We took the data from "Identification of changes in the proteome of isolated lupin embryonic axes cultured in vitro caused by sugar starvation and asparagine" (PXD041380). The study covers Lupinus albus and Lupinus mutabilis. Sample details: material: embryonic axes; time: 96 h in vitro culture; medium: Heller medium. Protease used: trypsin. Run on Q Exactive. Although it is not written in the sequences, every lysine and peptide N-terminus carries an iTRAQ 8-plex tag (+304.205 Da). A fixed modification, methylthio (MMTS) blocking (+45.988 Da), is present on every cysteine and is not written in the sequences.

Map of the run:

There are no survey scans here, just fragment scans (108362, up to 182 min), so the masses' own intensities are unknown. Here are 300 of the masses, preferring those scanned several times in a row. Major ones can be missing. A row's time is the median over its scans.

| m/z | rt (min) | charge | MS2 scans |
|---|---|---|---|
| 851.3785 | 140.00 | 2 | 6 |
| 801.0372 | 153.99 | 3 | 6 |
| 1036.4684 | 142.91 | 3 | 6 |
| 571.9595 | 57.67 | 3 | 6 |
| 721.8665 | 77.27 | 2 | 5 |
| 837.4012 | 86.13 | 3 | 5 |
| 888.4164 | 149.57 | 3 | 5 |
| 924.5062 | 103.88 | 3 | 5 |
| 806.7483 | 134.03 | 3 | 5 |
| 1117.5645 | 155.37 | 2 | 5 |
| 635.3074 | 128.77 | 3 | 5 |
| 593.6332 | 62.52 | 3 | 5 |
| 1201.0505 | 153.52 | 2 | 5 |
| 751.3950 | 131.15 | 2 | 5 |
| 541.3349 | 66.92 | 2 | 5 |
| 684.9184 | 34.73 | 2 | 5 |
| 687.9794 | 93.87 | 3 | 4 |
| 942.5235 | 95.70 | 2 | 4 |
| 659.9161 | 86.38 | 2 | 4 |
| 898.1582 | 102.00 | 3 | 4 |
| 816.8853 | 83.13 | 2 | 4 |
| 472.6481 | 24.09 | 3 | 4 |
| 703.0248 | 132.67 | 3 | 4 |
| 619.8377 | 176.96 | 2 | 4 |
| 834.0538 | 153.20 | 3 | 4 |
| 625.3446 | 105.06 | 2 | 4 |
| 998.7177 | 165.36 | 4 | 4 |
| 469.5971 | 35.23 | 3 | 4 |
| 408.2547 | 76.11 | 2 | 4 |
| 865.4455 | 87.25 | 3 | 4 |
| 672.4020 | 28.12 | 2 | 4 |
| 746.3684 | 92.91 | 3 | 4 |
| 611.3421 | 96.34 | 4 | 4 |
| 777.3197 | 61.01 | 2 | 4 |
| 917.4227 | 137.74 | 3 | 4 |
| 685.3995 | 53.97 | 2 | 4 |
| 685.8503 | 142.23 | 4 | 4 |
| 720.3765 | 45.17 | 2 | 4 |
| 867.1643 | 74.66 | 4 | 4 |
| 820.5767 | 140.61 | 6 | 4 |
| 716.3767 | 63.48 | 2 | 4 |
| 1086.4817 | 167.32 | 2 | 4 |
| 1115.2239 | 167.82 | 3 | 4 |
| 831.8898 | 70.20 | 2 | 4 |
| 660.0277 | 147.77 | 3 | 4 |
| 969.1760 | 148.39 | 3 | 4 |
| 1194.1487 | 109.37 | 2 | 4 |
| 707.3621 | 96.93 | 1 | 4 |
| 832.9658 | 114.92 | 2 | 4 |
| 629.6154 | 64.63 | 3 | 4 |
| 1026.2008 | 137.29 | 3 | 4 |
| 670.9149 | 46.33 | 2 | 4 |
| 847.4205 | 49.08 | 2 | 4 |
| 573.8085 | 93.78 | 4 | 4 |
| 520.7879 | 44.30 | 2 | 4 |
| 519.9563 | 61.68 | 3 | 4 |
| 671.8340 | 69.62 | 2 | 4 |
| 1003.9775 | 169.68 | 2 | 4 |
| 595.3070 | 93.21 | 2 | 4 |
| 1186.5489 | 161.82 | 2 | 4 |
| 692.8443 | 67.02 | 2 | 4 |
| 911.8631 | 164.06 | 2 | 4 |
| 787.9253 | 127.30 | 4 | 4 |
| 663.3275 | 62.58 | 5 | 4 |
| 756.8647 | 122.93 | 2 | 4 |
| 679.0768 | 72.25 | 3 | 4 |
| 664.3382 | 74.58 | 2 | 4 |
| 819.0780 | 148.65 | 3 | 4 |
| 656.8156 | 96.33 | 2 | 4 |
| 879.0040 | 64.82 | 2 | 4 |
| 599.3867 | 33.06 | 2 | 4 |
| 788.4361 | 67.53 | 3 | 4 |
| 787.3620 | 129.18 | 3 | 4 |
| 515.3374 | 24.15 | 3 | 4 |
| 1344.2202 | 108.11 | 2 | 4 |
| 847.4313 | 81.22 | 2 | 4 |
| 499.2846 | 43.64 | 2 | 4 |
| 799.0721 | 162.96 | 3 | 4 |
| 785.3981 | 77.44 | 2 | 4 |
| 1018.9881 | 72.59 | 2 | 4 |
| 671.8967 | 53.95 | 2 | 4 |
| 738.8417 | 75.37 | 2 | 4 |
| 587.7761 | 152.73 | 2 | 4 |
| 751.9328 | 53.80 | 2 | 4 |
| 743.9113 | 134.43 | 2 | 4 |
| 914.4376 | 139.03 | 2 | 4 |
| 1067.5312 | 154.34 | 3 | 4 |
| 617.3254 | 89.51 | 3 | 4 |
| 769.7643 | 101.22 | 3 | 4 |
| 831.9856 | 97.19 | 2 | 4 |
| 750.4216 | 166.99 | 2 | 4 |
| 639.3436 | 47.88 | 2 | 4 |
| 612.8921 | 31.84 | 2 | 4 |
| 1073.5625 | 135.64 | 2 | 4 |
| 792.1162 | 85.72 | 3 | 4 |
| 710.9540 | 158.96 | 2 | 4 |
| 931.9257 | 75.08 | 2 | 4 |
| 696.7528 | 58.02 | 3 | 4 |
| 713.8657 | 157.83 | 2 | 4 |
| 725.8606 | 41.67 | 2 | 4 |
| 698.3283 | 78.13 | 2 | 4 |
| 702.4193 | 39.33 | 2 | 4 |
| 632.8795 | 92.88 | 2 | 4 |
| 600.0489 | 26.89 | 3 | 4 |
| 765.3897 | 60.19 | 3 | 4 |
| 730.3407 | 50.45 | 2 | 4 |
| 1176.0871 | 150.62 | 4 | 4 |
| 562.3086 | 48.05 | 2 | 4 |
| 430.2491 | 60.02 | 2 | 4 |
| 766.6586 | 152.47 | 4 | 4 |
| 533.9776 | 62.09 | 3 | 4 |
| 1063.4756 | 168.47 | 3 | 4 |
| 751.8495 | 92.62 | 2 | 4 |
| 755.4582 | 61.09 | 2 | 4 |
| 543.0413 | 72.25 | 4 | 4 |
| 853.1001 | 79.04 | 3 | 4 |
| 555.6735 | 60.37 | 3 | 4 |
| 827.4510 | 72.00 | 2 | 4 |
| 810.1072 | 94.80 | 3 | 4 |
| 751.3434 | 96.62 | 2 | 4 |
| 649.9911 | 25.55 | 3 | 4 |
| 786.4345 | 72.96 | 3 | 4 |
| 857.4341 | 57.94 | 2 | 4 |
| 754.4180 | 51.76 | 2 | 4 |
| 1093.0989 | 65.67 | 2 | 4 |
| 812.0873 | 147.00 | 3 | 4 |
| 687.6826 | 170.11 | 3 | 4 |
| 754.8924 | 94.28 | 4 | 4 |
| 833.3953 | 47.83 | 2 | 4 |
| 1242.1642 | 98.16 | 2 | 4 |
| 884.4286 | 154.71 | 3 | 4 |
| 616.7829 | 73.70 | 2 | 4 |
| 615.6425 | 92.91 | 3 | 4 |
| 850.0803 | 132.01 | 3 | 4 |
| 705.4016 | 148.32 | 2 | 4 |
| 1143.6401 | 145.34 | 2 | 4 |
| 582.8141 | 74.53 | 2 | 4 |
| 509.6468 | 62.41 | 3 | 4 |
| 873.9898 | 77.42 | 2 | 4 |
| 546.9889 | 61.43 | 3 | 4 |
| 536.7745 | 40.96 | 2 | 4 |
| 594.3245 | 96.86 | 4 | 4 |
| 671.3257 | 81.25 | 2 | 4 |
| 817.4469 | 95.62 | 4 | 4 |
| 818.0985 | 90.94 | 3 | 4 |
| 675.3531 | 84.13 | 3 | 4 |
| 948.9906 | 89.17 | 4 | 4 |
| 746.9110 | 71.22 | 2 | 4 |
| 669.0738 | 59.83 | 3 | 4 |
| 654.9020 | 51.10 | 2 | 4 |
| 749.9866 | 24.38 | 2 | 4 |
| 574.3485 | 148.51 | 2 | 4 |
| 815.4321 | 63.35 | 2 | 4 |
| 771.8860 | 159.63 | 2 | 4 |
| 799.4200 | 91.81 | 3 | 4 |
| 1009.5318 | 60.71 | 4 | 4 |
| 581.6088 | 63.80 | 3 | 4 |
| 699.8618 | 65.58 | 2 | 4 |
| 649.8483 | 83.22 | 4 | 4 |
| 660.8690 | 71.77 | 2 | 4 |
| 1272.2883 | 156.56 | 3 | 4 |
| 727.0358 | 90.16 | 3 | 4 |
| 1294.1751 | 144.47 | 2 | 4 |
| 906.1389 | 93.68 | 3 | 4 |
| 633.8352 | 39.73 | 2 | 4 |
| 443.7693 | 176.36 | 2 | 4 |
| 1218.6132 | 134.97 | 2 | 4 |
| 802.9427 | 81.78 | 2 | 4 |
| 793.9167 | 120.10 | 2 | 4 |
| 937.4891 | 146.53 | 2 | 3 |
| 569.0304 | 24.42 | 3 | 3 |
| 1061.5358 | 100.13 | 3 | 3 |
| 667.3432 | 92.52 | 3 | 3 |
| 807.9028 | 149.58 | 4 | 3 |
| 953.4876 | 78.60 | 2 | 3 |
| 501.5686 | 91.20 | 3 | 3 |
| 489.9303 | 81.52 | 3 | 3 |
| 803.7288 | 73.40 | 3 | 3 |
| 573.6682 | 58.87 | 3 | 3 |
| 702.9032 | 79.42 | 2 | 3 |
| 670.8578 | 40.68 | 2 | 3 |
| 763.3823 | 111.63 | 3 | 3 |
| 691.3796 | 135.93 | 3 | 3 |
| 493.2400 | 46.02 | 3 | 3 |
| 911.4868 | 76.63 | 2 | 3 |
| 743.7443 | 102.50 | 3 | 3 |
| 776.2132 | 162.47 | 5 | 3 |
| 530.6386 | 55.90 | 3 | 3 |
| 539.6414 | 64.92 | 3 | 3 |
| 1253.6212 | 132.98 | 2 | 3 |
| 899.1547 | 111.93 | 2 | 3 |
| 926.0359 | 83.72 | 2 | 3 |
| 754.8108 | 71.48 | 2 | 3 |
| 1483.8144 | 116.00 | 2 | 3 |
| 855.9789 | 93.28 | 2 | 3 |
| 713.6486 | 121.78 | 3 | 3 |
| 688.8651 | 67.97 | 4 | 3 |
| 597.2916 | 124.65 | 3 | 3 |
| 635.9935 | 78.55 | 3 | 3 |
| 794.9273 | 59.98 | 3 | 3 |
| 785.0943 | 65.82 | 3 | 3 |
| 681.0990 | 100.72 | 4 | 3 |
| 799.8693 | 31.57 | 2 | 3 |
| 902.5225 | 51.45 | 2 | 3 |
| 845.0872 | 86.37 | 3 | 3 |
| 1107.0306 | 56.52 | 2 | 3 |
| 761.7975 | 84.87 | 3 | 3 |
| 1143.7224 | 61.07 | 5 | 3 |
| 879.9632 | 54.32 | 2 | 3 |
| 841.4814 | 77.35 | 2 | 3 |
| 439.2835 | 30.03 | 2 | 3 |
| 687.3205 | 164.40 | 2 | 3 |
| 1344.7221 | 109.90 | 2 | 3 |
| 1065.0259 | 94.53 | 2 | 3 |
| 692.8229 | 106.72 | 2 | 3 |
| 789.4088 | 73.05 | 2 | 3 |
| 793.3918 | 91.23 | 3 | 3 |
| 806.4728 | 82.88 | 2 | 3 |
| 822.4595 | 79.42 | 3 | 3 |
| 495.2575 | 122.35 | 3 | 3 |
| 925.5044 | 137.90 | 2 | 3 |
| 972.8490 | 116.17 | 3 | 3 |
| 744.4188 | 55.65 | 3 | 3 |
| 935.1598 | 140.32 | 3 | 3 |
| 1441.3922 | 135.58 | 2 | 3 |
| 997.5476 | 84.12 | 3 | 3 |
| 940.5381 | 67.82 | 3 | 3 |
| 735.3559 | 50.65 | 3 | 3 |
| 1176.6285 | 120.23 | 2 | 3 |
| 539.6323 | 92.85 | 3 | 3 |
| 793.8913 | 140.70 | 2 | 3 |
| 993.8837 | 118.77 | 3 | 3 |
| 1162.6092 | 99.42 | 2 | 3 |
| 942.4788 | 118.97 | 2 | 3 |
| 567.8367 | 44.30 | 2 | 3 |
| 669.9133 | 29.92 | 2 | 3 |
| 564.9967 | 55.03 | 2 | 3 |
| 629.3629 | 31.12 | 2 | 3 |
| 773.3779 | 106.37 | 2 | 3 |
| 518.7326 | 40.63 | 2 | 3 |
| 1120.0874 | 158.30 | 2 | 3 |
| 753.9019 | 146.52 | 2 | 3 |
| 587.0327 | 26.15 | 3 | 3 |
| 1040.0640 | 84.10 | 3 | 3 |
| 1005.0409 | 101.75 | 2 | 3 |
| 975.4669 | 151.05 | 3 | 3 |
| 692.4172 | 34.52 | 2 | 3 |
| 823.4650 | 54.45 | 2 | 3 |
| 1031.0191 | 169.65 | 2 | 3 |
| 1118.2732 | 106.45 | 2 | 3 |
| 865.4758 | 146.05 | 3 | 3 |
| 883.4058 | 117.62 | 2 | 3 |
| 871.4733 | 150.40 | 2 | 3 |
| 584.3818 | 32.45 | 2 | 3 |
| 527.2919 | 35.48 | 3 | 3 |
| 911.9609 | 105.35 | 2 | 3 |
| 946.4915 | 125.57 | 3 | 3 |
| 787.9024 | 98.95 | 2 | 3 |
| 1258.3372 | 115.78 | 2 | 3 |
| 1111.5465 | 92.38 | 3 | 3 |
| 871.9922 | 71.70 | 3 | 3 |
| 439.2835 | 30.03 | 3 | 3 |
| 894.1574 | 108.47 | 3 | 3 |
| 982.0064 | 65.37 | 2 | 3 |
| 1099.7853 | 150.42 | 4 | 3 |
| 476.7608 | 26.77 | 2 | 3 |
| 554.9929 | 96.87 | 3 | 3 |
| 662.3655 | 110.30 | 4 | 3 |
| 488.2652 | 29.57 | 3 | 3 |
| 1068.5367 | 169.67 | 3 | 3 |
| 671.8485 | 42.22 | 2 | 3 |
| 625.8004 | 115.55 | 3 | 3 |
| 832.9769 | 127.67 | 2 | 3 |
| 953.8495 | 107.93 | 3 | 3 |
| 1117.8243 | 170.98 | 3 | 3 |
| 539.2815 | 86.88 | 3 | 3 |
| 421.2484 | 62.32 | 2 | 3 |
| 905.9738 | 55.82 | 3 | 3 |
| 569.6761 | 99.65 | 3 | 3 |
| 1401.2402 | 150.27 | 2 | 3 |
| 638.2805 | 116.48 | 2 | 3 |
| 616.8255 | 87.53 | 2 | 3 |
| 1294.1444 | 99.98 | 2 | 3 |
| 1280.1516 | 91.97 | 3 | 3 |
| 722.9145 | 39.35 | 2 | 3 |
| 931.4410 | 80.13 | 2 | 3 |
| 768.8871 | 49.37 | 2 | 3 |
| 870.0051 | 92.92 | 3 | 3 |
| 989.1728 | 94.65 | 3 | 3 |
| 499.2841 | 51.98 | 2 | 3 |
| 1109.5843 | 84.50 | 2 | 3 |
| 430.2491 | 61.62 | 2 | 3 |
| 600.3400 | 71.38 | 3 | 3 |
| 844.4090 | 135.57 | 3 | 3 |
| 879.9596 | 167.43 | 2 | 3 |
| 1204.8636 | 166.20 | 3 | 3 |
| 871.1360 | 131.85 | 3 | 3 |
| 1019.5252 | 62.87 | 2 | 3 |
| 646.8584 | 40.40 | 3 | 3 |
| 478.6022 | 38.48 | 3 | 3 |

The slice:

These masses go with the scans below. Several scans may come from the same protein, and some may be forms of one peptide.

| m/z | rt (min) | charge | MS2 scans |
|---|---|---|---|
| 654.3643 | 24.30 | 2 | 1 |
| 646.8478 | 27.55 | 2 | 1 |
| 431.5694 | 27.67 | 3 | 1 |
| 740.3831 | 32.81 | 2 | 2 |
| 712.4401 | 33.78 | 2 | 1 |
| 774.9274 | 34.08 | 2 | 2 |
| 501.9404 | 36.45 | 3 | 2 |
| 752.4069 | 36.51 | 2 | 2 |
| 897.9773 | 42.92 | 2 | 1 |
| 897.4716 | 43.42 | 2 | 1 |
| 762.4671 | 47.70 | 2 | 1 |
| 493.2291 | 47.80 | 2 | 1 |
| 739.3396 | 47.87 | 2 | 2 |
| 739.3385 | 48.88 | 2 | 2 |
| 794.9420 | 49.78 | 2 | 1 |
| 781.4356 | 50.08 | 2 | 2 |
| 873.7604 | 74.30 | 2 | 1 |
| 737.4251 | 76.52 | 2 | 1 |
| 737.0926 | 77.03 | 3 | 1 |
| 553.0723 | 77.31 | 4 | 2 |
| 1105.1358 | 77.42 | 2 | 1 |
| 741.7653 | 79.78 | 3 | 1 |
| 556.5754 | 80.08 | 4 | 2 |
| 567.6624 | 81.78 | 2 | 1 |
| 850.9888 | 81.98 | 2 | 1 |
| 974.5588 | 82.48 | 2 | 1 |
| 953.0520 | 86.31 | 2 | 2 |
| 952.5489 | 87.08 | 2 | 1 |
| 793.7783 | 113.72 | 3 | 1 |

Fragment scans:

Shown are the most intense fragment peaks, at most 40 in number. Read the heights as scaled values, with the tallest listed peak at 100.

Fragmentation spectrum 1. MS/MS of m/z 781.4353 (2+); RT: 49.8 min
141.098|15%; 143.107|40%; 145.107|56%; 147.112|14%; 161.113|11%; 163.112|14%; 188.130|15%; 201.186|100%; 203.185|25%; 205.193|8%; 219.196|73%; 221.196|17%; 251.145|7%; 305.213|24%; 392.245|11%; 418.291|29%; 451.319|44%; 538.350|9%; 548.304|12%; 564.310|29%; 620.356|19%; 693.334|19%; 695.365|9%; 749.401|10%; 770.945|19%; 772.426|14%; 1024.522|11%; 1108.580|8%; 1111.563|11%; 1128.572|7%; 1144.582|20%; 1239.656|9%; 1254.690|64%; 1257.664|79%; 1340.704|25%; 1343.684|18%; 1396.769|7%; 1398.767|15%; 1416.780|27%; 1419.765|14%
Annotated peaks: y1 (451.319), y2 (538.350), b2 (548.304), b3 (695.365), b6 (1024.522), b7 (1111.563), p-H2O++ (772.426), cleaved tag (305.213)
Assignment: NEFSLESK
Assignment confidence: 90%

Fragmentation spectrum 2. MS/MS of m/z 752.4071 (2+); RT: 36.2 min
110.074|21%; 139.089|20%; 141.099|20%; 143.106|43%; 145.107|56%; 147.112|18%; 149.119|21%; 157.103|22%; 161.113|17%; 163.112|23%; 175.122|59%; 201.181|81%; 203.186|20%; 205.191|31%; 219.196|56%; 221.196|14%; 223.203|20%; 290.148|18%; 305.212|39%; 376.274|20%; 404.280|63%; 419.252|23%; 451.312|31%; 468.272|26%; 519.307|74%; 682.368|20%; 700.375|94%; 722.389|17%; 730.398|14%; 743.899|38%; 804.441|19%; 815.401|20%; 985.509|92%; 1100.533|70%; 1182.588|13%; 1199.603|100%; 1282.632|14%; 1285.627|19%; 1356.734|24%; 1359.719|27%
Annotated peaks: y6 (700.375), y7 (815.401), y9 (985.509), y10 (1100.533), b1 (404.280), b2 (519.307), b5 (804.441), y6-H2O (682.368), p-NH3++ (743.899), cleaved tag (305.212)
Assignment: VDGIDTTVSHR
Assignment confidence: 99%

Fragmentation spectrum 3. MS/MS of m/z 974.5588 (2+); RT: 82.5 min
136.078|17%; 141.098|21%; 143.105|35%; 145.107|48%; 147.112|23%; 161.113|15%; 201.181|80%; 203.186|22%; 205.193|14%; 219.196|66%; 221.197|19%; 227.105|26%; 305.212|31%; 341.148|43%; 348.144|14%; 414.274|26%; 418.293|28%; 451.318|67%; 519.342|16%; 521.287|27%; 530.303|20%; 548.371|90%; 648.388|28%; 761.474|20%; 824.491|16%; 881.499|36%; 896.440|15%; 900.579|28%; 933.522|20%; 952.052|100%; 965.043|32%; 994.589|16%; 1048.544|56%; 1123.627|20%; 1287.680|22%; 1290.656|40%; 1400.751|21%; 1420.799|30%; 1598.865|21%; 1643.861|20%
Annotated peaks: y1 (451.318), y2 (548.371), y6 (900.579), b2 (519.342), b3 (648.388), b4 (761.474), b6 (933.522), b7 (1048.544), b10 (1287.680), b11 (1400.751), cleaved tag (305.212)
Assignment: TLEIGDDPAALPK
Assignment confidence: 98%

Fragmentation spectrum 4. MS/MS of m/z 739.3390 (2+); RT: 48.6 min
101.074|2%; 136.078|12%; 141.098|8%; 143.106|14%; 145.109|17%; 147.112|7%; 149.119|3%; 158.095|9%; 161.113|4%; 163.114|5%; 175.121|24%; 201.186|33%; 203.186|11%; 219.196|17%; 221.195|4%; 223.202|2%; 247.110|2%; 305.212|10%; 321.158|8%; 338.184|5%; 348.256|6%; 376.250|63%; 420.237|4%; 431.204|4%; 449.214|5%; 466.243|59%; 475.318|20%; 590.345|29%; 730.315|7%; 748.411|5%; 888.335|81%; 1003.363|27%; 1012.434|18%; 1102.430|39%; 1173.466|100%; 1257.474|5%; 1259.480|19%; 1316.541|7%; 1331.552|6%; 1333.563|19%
Annotated peaks: y1 (175.121), y2 (338.184), y3 (466.243), y7 (888.335), y8 (1003.363), y9 (1102.430), b1 (376.250), b2 (475.318), b3 (590.345), b5 (748.411), b7 (1012.434), y1-NH3 (158.095), y2-NH3 (321.158), y3-NH3 (449.214), a1 (348.256), imm(Y) (136.078), cleaved tag (305.212)
Assignment: AVDGTCDQYR
Assignment confidence: 99%

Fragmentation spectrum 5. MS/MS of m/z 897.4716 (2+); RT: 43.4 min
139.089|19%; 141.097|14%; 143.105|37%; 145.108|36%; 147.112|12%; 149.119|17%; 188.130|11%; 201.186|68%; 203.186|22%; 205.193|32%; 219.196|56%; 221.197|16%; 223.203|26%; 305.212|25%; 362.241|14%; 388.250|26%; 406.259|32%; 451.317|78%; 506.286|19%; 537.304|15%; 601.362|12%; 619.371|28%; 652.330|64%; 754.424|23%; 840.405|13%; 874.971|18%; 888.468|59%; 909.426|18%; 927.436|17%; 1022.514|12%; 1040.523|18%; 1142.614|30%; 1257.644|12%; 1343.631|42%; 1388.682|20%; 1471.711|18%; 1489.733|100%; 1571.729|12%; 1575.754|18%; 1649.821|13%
Annotated peaks: y1 (451.317), y4 (754.424), y8 (1142.614), y9 (1257.644), y10 (1388.682), b1 (406.259), b2 (537.304), b3 (652.330), b5 (840.405), b6 (927.436), b7 (1040.523), b10 (1343.631), b6-H2O (909.426), b7-H2O (1022.514), p-H2O++ (888.468), cleaved tag (305.212)
Assignment: TMDSTSLTSDK
Assignment confidence: 99%

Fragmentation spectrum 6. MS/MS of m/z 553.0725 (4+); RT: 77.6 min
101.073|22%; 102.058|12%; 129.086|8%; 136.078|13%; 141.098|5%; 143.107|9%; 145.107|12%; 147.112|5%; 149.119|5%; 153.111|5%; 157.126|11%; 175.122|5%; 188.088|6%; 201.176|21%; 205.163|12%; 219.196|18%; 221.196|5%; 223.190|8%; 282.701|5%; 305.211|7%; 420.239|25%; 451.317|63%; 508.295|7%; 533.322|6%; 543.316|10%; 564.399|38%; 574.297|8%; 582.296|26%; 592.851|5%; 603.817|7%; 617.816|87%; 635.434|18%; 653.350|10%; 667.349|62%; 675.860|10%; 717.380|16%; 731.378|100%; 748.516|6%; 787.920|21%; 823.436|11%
Annotated peaks: y1 (451.317), y2 (564.399), y2++ (282.701), y3 (635.434), y4 (748.516), b1 (420.239), b7++ (582.296), b8++ (617.816), b9++ (667.349), b10++ (731.378), b11++ (787.920), b12++ (823.436), cleaved tag (305.211)
Assignment: DEISREEAVQLALK
Assignment confidence: 98%

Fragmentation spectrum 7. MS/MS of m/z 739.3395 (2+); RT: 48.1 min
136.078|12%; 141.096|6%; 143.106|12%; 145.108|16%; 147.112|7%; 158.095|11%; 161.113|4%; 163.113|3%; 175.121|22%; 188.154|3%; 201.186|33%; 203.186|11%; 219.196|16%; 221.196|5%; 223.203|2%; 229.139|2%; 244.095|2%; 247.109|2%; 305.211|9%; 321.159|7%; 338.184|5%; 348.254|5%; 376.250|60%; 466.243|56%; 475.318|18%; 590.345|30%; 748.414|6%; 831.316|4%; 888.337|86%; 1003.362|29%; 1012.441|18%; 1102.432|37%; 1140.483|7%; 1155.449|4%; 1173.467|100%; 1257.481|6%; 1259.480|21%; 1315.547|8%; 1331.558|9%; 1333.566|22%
The same precursor as scan 4. The peaks in common include scan 4's b5, b7, y1, y2, y3, y7, y8 and y9.
Annotated peaks: y1 (175.121), y2 (338.184), y3 (466.243), y6 (831.316), y7 (888.337), y8 (1003.362), y9 (1102.432), b1 (376.250), b2 (475.318), b3 (590.345), b5 (748.414), b7 (1012.441), b8 (1140.483), y1-NH3 (158.095), y2-NH3 (321.159), a1 (348.254), int. DQ (244.095), imm(Y) (136.078), cleaved tag (305.211)
Assignment: AVDGTCDQYR
Assignment confidence: 99%

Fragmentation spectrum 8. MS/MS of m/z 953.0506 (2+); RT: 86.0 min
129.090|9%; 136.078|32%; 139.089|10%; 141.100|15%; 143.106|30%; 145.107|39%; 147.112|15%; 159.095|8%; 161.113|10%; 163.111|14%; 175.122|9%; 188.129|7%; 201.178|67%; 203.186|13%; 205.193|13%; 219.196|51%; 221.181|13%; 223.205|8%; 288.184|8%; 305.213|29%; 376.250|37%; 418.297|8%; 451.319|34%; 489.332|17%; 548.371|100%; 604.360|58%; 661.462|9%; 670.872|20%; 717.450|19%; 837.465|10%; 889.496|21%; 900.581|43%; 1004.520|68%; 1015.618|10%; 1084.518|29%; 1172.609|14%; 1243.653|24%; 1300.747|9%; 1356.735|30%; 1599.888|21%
Annotated peaks: y1 (451.319), y2 (548.371), y3 (661.462), y6 (900.581), y7 (1015.618), y10 (1300.747), b1 (376.250), b2 (489.332), b3 (604.360), b4 (717.450), b6 (889.496), b7 (1004.520), b9 (1172.609), b10 (1243.653), b11 (1356.735), cleaved tag (305.213)
Assignment: ALDIGDDPAALPK as its M+1 isotope
Assignment confidence: 99%

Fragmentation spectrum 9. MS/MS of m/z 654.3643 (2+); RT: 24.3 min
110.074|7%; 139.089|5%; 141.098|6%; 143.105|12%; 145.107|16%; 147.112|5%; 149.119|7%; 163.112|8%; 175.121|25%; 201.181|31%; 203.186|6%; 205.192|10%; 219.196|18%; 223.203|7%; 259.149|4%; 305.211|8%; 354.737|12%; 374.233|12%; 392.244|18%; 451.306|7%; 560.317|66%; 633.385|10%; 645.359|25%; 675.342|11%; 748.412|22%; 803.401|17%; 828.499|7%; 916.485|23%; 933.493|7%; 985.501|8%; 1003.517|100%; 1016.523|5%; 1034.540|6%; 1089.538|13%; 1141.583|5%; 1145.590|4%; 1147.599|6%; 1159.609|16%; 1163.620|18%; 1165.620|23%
Annotated peaks: y1 (175.121), y5 (560.317), y6 (675.342), y7 (803.401), y8 (916.485), b1 (392.244), b3 (633.385), b4 (748.412), b6 (933.493), b7 (1034.540), b7-H2O (1016.523), p-H2O++ (645.359), cleaved tag (305.211)
Assignment: SLQDGQTVR
Assignment confidence: 99%

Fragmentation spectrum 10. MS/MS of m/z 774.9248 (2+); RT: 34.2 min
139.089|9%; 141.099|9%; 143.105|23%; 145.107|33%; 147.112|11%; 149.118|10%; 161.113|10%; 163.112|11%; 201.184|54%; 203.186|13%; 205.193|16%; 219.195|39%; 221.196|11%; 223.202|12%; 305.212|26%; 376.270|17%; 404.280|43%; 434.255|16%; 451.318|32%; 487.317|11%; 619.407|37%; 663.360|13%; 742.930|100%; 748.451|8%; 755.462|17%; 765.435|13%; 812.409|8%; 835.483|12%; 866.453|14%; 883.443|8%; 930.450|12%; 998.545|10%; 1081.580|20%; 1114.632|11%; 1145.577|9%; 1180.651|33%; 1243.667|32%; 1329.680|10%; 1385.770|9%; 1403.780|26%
Annotated peaks: y1 (451.318), y3 (619.407), y4 (748.451), y5 (835.483), y6 (998.545), y7 (1145.577), b1 (404.280), b5 (930.450), y7-CH4SO (1081.580), b2-CH4SO (487.317), b5-CH4SO (866.453), p-CH4SO++ (742.930), cleaved tag (305.212)
Assignment: VM[Oxidation]YSEPAK
Assignment confidence: 90%

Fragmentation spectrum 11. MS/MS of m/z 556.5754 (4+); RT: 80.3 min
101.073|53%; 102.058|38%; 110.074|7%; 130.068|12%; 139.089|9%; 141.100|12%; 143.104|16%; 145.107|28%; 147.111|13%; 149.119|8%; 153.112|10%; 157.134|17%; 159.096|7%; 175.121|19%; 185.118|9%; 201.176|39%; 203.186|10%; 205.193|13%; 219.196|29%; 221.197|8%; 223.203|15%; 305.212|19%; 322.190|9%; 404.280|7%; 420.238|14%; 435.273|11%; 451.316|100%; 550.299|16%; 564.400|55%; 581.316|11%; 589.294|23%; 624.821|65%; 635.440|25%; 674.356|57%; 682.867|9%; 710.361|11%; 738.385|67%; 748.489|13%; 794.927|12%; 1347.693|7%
Annotated peaks: y1 (451.316), y2 (564.400), y3 (635.440), b1 (420.238), b7++ (589.294), b8++ (624.821), b9 (1347.693), b9++ (674.356), b10++ (738.385), b11++ (794.927), cleaved tag (305.212)
Assignment: DEITREEAVQLALK
Assignment confidence: 99%

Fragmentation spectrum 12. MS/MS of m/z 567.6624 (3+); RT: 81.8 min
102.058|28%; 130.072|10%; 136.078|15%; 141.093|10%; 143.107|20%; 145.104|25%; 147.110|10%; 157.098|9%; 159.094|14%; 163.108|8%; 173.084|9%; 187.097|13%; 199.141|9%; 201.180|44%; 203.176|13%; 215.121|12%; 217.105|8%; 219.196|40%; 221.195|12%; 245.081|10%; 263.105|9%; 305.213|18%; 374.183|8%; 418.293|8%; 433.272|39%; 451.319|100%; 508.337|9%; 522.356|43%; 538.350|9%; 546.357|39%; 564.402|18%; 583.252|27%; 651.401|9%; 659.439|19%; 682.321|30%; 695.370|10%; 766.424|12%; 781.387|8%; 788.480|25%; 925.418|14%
Annotated peaks: y1 (451.319), y2 (522.356), y3 (651.401), y4 (766.424), b1 (433.272), b2 (546.357), b3 (659.439), b4 (788.480), cleaved tag (305.213)
Assignment: QLLEFDEAK
Assignment confidence: 99%

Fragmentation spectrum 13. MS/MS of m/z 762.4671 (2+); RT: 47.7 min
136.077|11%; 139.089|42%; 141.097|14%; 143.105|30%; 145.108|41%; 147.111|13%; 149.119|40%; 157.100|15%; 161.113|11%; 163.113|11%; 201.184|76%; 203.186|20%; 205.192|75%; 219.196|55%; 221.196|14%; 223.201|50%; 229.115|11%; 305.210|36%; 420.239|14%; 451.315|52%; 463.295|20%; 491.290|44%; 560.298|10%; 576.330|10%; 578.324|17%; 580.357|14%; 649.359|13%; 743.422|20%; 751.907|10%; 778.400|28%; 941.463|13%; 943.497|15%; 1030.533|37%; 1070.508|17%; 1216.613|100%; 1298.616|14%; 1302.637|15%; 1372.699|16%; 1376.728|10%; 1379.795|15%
Annotated peaks: y1 (451.315), y2 (580.357), b1 (420.239), b3 (576.330), cleaved tag (305.210)
Assignment: DGVVLGVEK
Assignment confidence: 45%
Other possibilities: DGVVLVGEK, probability 15%
The evidence is split between these peptides.
Looks chimeric with: WSAEYEK [z=2] - b2 (578.324), b3 (649.359), y3 (743.422), b4 (778.400), b5 (941.463), y5 (943.497), y6 (1030.533), b6 (1070.508)

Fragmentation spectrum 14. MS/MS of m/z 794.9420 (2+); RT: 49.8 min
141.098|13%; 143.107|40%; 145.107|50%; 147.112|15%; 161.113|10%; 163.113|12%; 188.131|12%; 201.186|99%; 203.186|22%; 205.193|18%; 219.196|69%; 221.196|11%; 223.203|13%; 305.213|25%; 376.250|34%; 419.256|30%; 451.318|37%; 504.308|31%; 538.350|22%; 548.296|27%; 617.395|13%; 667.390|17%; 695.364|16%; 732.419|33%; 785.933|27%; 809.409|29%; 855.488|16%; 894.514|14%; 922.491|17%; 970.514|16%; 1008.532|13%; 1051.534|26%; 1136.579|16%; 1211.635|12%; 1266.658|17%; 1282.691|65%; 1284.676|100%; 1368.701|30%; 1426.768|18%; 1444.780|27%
Annotated peaks: y1 (451.318), y2 (538.350), y3 (667.390), y5 (894.514), b1 (419.256), b2 (548.296), b3 (695.364), b4 (809.409), b5 (922.491), b6 (1051.534), p-H2O++ (785.933), cleaved tag (305.213)
Assignment: NEFNLESK
Assignment confidence: 99%

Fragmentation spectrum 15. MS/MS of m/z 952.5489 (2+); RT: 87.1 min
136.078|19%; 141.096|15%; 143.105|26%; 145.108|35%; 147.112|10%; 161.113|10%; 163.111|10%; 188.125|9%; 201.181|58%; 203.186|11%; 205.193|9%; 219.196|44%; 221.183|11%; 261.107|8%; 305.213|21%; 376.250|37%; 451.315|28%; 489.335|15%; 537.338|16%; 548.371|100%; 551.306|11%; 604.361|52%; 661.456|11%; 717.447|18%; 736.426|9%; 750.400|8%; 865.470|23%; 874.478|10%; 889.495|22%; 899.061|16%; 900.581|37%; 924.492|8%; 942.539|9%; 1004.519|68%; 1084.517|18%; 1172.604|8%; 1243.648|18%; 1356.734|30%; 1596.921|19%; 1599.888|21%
Annotated peaks: y1 (451.315), y2 (548.371), y3 (661.456), y6 (900.581), b1 (376.250), b2 (489.335), b3 (604.361), b4 (717.447), b6 (889.495), b7 (1004.519), b9 (1172.604), b10 (1243.648), b11 (1356.734), cleaved tag (305.213)
Assignment: ALDIGDDPAALPK
Assignment confidence: 99%

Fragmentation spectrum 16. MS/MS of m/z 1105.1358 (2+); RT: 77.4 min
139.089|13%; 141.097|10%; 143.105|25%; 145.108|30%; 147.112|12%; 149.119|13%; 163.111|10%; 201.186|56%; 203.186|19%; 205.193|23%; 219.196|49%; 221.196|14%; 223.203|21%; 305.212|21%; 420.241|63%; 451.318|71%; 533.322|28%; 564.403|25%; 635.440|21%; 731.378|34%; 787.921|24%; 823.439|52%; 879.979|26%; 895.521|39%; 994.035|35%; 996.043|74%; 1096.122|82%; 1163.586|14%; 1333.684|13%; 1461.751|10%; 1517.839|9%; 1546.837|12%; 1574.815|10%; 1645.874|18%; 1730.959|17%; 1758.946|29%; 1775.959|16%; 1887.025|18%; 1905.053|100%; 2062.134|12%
Same neutral mass as scan 6, in a different charge state and at about the same time. Shared peaks include that scan's b1, b10++, b11++, b12++, y1, y2 and y3.
Annotated peaks: y1 (451.318), y2 (564.403), y3 (635.440), y13++ (895.521), b1 (420.241), b7 (1163.586), b9 (1333.684), b10 (1461.751), b10++ (731.378), b11++ (787.921), b12 (1645.874), b12++ (823.439), b13 (1758.946), b13++ (879.979), a13 (1730.959), p-H2O++ (1096.122), cleaved tag (305.212)
Assignment: DEISREEAVQLALK
Assignment confidence: 95%

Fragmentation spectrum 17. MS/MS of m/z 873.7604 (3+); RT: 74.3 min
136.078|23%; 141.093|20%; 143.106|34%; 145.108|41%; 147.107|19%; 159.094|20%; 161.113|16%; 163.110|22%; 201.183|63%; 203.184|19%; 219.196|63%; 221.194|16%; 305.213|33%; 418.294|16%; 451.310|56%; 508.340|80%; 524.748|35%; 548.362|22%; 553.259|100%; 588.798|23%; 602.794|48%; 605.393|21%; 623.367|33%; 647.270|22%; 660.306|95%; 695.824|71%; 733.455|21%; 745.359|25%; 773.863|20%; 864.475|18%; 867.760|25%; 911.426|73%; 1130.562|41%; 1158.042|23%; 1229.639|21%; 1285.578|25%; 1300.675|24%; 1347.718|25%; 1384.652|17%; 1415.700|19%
Annotated peaks: y2 (508.340), y3 (623.367), y8 (1130.562), y9 (1229.639), y10 (1300.675), y11 (1415.700), b6 (911.426), b7++ (524.748), b8++ (553.259), b9++ (602.794), b10++ (660.306), b11++ (695.824), b12++ (745.359), b13++ (773.863), p-H2O+++ (867.760), imm(Y) (136.078), cleaved tag (305.213)
Assignment: CGTALDHGVN[Deamidated]AVGYGTEN[Deamidated]GK
Assignment confidence: 99%

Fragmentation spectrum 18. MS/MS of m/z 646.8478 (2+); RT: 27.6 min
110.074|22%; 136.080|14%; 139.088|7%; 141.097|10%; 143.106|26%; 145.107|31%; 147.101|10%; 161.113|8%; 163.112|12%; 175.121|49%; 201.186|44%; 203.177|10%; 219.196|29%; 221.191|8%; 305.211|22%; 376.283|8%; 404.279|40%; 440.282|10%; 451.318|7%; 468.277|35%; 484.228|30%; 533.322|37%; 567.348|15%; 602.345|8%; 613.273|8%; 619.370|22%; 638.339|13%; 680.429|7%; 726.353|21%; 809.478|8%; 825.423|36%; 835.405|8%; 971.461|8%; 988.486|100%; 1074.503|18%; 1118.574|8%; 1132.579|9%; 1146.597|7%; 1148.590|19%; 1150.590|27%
Annotated peaks: y1 (175.121), y4 (484.228), y5 (613.273), y6 (726.353), y7 (825.423), b1 (468.277), b2 (567.348), b3 (680.429), b4 (809.478), b7 (1118.574), a1 (440.282), p-NH3++ (638.339), imm(H) (110.074), cleaved tag (305.211)
Assignment: YVLEGHDR
Assignment confidence: 99%

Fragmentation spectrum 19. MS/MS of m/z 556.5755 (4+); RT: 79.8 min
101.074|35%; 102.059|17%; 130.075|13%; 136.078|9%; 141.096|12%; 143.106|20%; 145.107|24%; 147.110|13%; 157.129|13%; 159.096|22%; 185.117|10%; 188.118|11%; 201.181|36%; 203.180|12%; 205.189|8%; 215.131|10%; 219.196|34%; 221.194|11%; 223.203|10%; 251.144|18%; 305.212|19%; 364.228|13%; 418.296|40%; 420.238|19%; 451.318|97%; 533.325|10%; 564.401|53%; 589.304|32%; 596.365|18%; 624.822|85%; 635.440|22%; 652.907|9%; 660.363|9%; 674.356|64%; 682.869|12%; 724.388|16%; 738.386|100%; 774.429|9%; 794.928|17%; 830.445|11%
Same precursor as scan 11. The peaks in common include scan 11's b7++, b8++, b9++, b10++, b11++, y1, y2 and y3.
Annotated peaks: y1 (451.318), y2 (564.401), y3 (635.440), b1 (420.238), b7++ (589.304), b8++ (624.822), b9++ (674.356), b10++ (738.386), b11++ (794.928), b12++ (830.445), cleaved tag (305.212)
Assignment: DEITREEAVQLALK
Assignment confidence: 98%

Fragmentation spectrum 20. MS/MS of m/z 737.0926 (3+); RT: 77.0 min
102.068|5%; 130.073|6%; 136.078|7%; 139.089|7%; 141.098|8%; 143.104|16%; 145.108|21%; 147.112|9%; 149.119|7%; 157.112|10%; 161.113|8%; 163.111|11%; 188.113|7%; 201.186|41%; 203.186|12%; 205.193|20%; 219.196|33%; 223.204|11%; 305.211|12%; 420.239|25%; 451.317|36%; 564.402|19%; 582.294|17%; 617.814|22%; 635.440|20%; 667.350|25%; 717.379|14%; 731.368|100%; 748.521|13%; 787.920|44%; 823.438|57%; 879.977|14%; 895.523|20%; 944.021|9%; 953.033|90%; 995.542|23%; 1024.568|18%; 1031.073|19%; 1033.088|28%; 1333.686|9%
Same neutral mass as scan 16, at another charge and at about the same time. Shared peaks include scan 16's b10++, b11++, b12++, b13++, y1, y2, y3 and y13++.
Annotated peaks: y1 (451.317), y2 (564.402), y3 (635.440), y4 (748.521), y13++ (895.523), b1 (420.239), b7++ (582.294), b8++ (617.814), b9 (1333.686), b9++ (667.350), b10++ (731.368), b11++ (787.920), b12++ (823.438), b13++ (879.977), cleaved tag (305.211)
Assignment: DEISREEAVQLALK
Assignment confidence: 99%

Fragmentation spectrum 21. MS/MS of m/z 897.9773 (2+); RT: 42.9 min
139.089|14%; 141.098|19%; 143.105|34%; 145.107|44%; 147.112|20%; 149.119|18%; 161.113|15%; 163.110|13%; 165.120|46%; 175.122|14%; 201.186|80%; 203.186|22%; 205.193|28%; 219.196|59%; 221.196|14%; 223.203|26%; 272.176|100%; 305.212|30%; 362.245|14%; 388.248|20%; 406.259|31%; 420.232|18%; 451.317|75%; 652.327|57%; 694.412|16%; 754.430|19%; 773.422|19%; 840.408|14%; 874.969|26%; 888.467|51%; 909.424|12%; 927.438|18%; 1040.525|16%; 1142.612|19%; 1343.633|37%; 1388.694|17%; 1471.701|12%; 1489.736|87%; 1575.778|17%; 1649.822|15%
Annotated peaks: y1 (451.317), y4 (754.430), y8 (1142.612), y10 (1388.694), b1 (406.259), b3 (652.327), b5 (840.408), b6 (927.438), b7 (1040.525), b10 (1343.633), b6-H2O (909.424), p-H2O++ (888.467), cleaved tag (305.212)
Assignment: TMDSTSLTSDK as its M+1 isotope
Assignment confidence: 99%

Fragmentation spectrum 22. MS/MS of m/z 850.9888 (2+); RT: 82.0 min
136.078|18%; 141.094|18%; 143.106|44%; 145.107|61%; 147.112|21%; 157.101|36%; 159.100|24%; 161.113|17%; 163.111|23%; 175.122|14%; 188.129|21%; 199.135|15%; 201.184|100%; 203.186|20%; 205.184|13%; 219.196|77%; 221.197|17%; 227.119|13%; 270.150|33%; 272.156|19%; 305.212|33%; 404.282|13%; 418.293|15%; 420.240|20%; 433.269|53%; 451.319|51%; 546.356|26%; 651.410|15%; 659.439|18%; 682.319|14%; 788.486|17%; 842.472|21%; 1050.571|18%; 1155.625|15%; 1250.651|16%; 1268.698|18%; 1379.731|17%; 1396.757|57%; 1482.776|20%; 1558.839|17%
The same neutral mass as scan 12, in a different charge state and at about the same time. The peaks in common include that scan's b1, b2, b3, b4, y1 and y3.
Annotated peaks: y1 (451.319), y3 (651.410), y7 (1155.625), y8 (1268.698), b1 (433.269), b2 (546.356), b3 (659.439), b4 (788.486), b6 (1050.571), b8 (1250.651), p-NH3++ (842.472), cleaved tag (305.212)
Assignment: QLLEFDEAK
Assignment confidence: 99%

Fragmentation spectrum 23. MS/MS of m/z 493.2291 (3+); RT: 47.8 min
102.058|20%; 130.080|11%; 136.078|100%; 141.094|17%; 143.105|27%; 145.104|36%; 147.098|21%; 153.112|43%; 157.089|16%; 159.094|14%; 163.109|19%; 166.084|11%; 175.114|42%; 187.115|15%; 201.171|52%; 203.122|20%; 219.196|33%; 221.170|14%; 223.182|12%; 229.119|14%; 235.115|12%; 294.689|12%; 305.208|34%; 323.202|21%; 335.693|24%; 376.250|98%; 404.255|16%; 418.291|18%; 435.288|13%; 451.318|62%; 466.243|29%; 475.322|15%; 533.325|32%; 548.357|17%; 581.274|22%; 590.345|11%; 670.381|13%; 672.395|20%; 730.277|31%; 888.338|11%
The same neutral mass as scan 7, at another charge and at about the same time. The peaks in common include that scan's b1, b2, b3, y3 and y7.
Annotated peaks: y3 (466.243), y4 (581.274), y5 (730.277), y7 (888.338), b1 (376.250), b2 (475.322), b3 (590.345), imm(Y) (136.078)
Assignment: AVDGTCDQYR
Assignment confidence: 99%

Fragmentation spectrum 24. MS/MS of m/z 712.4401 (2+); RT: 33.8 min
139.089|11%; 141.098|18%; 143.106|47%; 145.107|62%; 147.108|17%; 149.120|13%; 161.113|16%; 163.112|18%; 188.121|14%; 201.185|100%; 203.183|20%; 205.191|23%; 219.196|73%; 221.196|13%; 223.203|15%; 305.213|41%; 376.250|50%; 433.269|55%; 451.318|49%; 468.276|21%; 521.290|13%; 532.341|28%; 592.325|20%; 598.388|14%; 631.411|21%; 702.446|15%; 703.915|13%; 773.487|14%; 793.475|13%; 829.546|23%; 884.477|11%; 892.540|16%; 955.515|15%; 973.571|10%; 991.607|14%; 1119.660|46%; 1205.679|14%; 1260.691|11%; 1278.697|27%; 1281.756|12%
Annotated peaks: y1 (451.318), y5 (793.475), y6 (892.540), y7 (991.607), b1 (433.269), b2 (532.341), b3 (631.411), b4 (702.446), b5 (773.487), b7 (973.571), cleaved tag (305.213)
Assignment: QVVAAAEK
Assignment confidence: 99%

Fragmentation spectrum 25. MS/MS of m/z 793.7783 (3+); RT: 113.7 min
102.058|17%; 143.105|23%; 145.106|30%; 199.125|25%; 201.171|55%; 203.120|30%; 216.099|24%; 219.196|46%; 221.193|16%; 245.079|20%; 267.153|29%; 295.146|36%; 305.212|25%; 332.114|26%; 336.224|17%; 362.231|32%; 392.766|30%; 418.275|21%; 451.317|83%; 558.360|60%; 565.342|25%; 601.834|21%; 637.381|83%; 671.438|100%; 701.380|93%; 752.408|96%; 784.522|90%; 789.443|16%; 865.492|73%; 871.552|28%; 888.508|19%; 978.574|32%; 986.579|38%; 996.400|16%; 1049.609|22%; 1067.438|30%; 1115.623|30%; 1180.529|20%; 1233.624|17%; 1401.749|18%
Annotated peaks: y6 (752.408), y7 (865.492), y8 (978.574), y9 (1049.609), b11 (1401.749), b11++ (701.380)
Assignment: TSAYYRGAVGALLVYDVTR
Assignment confidence: 40%

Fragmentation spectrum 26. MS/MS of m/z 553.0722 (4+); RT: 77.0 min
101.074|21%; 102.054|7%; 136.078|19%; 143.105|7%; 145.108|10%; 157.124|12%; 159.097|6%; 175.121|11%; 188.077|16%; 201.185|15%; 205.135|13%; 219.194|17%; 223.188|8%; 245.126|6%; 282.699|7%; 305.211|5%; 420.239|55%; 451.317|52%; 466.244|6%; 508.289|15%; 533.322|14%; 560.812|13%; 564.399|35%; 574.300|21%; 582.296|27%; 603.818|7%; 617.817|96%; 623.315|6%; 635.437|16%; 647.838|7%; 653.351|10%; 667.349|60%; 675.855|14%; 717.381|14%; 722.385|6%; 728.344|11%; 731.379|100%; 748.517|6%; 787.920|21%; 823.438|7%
The same precursor as scan 6. Shared peaks include that scan's b9++, b10++, b11++, b12++, y1, y2, y3 and y4.
Annotated peaks: y1 (451.317), y2 (564.399), y3 (635.437), y4 (748.517), b1 (420.239), b7++ (582.296), b8++ (617.817), b9++ (667.349), b10++ (731.379), b11++ (787.920), b12++ (823.438), imm(E) (102.054), cleaved tag (305.211)
Assignment: DEISREEAVQLALK
Assignment confidence: 98%

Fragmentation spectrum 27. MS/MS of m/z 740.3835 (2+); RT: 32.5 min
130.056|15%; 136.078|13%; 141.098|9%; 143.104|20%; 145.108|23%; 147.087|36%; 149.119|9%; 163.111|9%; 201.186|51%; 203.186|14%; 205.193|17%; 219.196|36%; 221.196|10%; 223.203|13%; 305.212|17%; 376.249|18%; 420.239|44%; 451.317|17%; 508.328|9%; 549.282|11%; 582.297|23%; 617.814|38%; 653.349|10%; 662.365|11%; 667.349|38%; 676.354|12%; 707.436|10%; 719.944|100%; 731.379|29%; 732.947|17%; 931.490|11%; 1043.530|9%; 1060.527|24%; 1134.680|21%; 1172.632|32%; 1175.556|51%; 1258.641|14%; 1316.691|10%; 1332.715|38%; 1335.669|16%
Compared with scan 20, this peptide measures about 729.50 Da lighter. Shared peaks include scan 20's b1, b7++, b8++ and b9++.
Annotated peaks: y8 (931.490), y9 (1060.527), b1 (420.239), b2 (549.282), b3 (662.365), b7++ (582.297), b8++ (617.814), b9++ (667.349), cleaved tag (305.212)
Assignment: DEISREEAVQ
Assignment confidence: 99%

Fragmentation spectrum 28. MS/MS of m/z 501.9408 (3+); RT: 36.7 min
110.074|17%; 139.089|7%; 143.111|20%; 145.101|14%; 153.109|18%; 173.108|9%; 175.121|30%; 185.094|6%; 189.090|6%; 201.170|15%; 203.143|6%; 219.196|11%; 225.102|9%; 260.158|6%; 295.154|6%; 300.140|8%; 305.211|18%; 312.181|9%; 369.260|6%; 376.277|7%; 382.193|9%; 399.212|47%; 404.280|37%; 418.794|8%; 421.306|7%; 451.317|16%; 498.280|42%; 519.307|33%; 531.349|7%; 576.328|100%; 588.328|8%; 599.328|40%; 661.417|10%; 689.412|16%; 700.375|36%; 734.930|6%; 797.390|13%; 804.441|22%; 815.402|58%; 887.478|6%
The same neutral mass as scan 2, at another charge and at about the same time. Shared peaks include scan 2's b1, b2, b5, y6 and y7.
Annotated peaks: y1 (175.121), y2 (312.181), y3 (399.212), y4 (498.280), y5 (599.328), y6 (700.375), y7 (815.402), b1 (404.280), b2 (519.307), b3 (576.328), b4 (689.412), b5 (804.441), y2-NH3 (295.154), y7-H2O (797.390), b6-H2O (887.478), a4 (661.417), cleaved tag (305.211)
Assignment: VDGIDTTVSHR
Assignment confidence: 99%

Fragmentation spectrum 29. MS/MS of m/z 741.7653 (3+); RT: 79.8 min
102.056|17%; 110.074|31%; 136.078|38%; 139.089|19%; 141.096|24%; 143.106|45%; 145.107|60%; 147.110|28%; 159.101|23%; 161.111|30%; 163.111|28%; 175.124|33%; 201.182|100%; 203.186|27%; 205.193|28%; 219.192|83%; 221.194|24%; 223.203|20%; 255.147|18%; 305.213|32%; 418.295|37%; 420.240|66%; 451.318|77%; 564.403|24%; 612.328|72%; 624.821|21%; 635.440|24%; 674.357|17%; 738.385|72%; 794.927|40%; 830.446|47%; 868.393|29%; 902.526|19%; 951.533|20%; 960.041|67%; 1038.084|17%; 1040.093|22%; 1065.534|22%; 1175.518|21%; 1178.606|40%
Same neutral mass as scan 19, in a different charge state and at about the same time. Recurring here: scan 19's b8++, b9++, b10++, b11++, b12++, y1, y2 and y3.
Annotated peaks: y1 (451.318), y2 (564.403), y3 (635.440), y13++ (902.526), b1 (420.240), b8++ (624.821), b9++ (674.357), b10++ (738.385), b11++ (794.927), b12++ (830.446), imm(E) (102.056), cleaved tag (305.213)
Assignment: DEITREEAVQLALK
Assignment confidence: 99%

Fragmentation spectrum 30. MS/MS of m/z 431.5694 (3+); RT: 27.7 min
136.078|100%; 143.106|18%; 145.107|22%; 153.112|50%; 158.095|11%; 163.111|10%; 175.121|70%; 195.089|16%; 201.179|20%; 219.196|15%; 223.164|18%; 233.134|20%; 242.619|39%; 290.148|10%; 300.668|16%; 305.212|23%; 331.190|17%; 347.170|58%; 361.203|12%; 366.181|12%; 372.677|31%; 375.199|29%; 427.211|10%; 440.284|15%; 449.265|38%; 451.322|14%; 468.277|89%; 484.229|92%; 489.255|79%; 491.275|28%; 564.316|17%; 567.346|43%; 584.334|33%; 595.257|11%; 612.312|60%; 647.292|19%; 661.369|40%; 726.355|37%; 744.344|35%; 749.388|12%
Same neutral mass as scan 18, in a different charge state and at about the same time. Recurring here: that scan's b1, b2, y1, y4 and y6.
Annotated peaks: y1 (175.121), y2 (290.148), y3 (427.211), y4 (484.229), y4++ (242.619), y6 (726.355), b1 (468.277), b2 (567.346), y1-NH3 (158.095), y5-H2O (595.257), a1 (440.284), int. GH (195.089), imm(Y) (136.078), cleaved tag (305.212)
Assignment: YVLEGHDR
Assignment confidence: 99%
Looks chimeric with: SGYHIDPYHGDR [z=4] - y3 (347.170), y5 (647.292), y6 (744.344), b4 (749.388)

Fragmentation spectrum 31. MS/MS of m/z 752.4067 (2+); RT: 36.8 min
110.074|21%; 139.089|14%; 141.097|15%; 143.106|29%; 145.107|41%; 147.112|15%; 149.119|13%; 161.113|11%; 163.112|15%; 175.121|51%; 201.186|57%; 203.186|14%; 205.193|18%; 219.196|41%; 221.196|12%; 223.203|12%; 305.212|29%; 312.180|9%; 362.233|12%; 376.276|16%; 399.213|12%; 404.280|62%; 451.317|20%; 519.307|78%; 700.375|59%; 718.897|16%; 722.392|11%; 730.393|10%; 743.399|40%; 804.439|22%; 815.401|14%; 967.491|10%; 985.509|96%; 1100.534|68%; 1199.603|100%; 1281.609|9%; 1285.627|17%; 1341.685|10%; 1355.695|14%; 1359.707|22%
The same precursor as scan 2. Shared peaks include that scan's b1, b2, b5, y6, y7, y9 and y10.
Annotated peaks: y1 (175.121), y2 (312.180), y3 (399.213), y6 (700.375), y7 (815.401), y9 (985.509), y10 (1100.534), b1 (404.280), b2 (519.307), b5 (804.439), y9-H2O (967.491), p-H2O++ (743.399), cleaved tag (305.212)
Assignment: VDGIDTTVSHR
Assignment confidence: 99%

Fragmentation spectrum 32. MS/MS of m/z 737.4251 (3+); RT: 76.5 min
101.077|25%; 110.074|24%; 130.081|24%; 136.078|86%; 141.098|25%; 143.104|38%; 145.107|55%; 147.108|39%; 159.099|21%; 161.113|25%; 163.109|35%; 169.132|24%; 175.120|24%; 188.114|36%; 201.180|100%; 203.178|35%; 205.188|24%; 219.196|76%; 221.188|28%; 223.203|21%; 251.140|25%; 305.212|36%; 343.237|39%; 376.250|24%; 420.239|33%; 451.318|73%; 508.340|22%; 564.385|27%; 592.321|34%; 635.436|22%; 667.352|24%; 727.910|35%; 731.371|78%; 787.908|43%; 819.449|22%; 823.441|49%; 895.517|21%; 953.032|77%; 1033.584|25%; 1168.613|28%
Annotated peaks: y1 (451.318), y3 (635.436), y13++ (895.517), b1 (420.239), b9++ (667.352), b10++ (731.371), b11++ (787.908), b12++ (823.441), cleaved tag (305.212)
Assignment: DEISREEAVQLALK as its M+1 isotope
Assignment confidence: 55%

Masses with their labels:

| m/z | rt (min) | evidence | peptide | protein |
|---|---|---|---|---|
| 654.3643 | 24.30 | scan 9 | SLQDGQTVR | Prolyl endopeptidase (A0A6A4QWR7) |
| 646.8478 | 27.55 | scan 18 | YVLEGHDR | Coatomer subunit alpha (A0AAV1W1R1) |
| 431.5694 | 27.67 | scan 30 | YVLEGHDR | Coatomer subunit alpha (A0AAV1W1R1) |
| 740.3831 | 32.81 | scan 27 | DEISREEAVQ | Proteasome subunit alpha type (A0A6A4QH28) |
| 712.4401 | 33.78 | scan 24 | QVVAAAEK | Coatomer subunit alpha (A0AAV1W1R1) |
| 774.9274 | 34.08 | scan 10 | VM[Oxidation]YSEPAK | Prolyl endopeptidase (A0A6A4QWR7) |
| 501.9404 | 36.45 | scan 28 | VDGIDTTVSHR | Prolyl endopeptidase (A0A6A4QWR7) |
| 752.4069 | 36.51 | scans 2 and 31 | VDGIDTTVSHR | Prolyl endopeptidase (A0A6A4QWR7) |
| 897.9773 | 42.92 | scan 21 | TMDSTSLTSDK as its M+1 isotope | Proteasome subunit alpha type (A0A6A4QH28) |
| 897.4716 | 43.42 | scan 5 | TMDSTSLTSDK | Proteasome subunit alpha type (A0A6A4QH28) |
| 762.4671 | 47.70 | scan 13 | DGVVLGVEK (only a guess) | Proteasome subunit alpha type (A0A6A4NLK8), if the peptide is right |
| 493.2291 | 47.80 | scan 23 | AVDGTCDQYR | Putative actinidain (A0A6A4N444) |
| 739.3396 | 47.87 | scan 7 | AVDGTCDQYR | Putative actinidain (A0A6A4N444) |
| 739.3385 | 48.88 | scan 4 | AVDGTCDQYR | Putative actinidain (A0A6A4N444) |
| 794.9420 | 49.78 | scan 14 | NEFNLESK | a variant or close relative of Putative small GTPase superfamily, P-loop containing nucleoside triphosphate hydrolase (A0A6A4NU88) |
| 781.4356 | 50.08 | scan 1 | NEFSLESK | Putative small GTPase superfamily, P-loop containing nucleoside triphosphate hydrolase (A0A6A4NU88) |
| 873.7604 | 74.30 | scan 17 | CGTALDHGVN[Deamidated]AVGYGTEN[Deamidated]GK | Putative actinidain (A0A6A4N444) |
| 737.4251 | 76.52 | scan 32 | DEISREEAVQLALK as its M+1 isotope (uncertain) | Proteasome subunit alpha type (A0A6A4QH28), if the peptide is right |
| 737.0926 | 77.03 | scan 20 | DEISREEAVQLALK | Proteasome subunit alpha type (A0A6A4QH28) |
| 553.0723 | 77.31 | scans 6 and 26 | DEISREEAVQLALK | Proteasome subunit alpha type (A0A6A4QH28) |
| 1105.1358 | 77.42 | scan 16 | DEISREEAVQLALK | Proteasome subunit alpha type (A0A6A4QH28) |
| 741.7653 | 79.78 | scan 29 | DEITREEAVQLALK | a variant or close relative of Proteasome subunit alpha type (A0A6A4QH28) |
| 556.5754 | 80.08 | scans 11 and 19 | DEITREEAVQLALK | a variant or close relative of Proteasome subunit alpha type (A0A6A4QH28) |
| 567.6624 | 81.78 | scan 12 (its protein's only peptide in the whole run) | QLLEFDEAK | Putative presenilin/signal peptide peptidase (A0A6A4Q5X9) (rests on one peptide) |
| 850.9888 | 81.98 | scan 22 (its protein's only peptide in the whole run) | QLLEFDEAK | Putative presenilin/signal peptide peptidase (A0A6A4Q5X9) (rests on one peptide) |
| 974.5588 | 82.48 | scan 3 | TLEIGDDPAALPK | a variant or close relative of Putative small GTPase superfamily, P-loop containing nucleoside triphosphate hydrolase (A0A6A4NU88) |
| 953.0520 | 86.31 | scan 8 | ALDIGDDPAALPK as its M+1 isotope | Putative small GTPase superfamily, P-loop containing nucleoside triphosphate hydrolase (A0A6A4NU88) |
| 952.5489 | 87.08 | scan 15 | ALDIGDDPAALPK | Putative small GTPase superfamily, P-loop containing nucleoside triphosphate hydrolase (A0A6A4NU88) |
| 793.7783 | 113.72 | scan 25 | TSAYYRGAVGALLVYDVTR (only a guess) | Putative small GTPase superfamily, P-loop containing nucleoside triphosphate hydrolase (A0A6A4NU88), if the peptide is right |

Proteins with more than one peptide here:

- Scans 1, 3, 8, 14 and 15: 4 peptides of Putative small GTPase superfamily, P-loop containing nucleoside triphosphate hydrolase (Lalb_Chr16g0384131, A0A6A4NU88, Lupinus albus) or of its close relatives. Scan 25 may belong here too.
- Scans 2, 9, 10, 28 and 31: 3 peptides of Prolyl endopeptidase (Lalb_Chr02g0144131, A0A6A4QWR7, Lupinus albus). These scans cover residues 341-351, 428-436 and 703-710 of its 767 residues.
- Scans 4, 7, 17 and 23: 2 peptides of Putative actinidain (Lalb_Chr24g0399391, A0A6A4N444, Lupinus albus). These scans cover residues 230-239 and 293-312 of its 468 residues.
- Scans 5, 6, 11, 16, 19, 20, 21, 26, 27 and 29: 4 peptides of Proteasome subunit alpha type (Lalb_Chr06g0176441, A0A6A4QH28, Lupinus albus) or of its close relatives. Scan 32 may belong here too.
- Scans 18, 24 and 30: 2 peptides of Coatomer subunit alpha (LLUT_LOCUS4157, A0AAV1W1R1, Lupinus luteus). These scans cover residues 198-205 and 1136-1143 of its 1217 residues.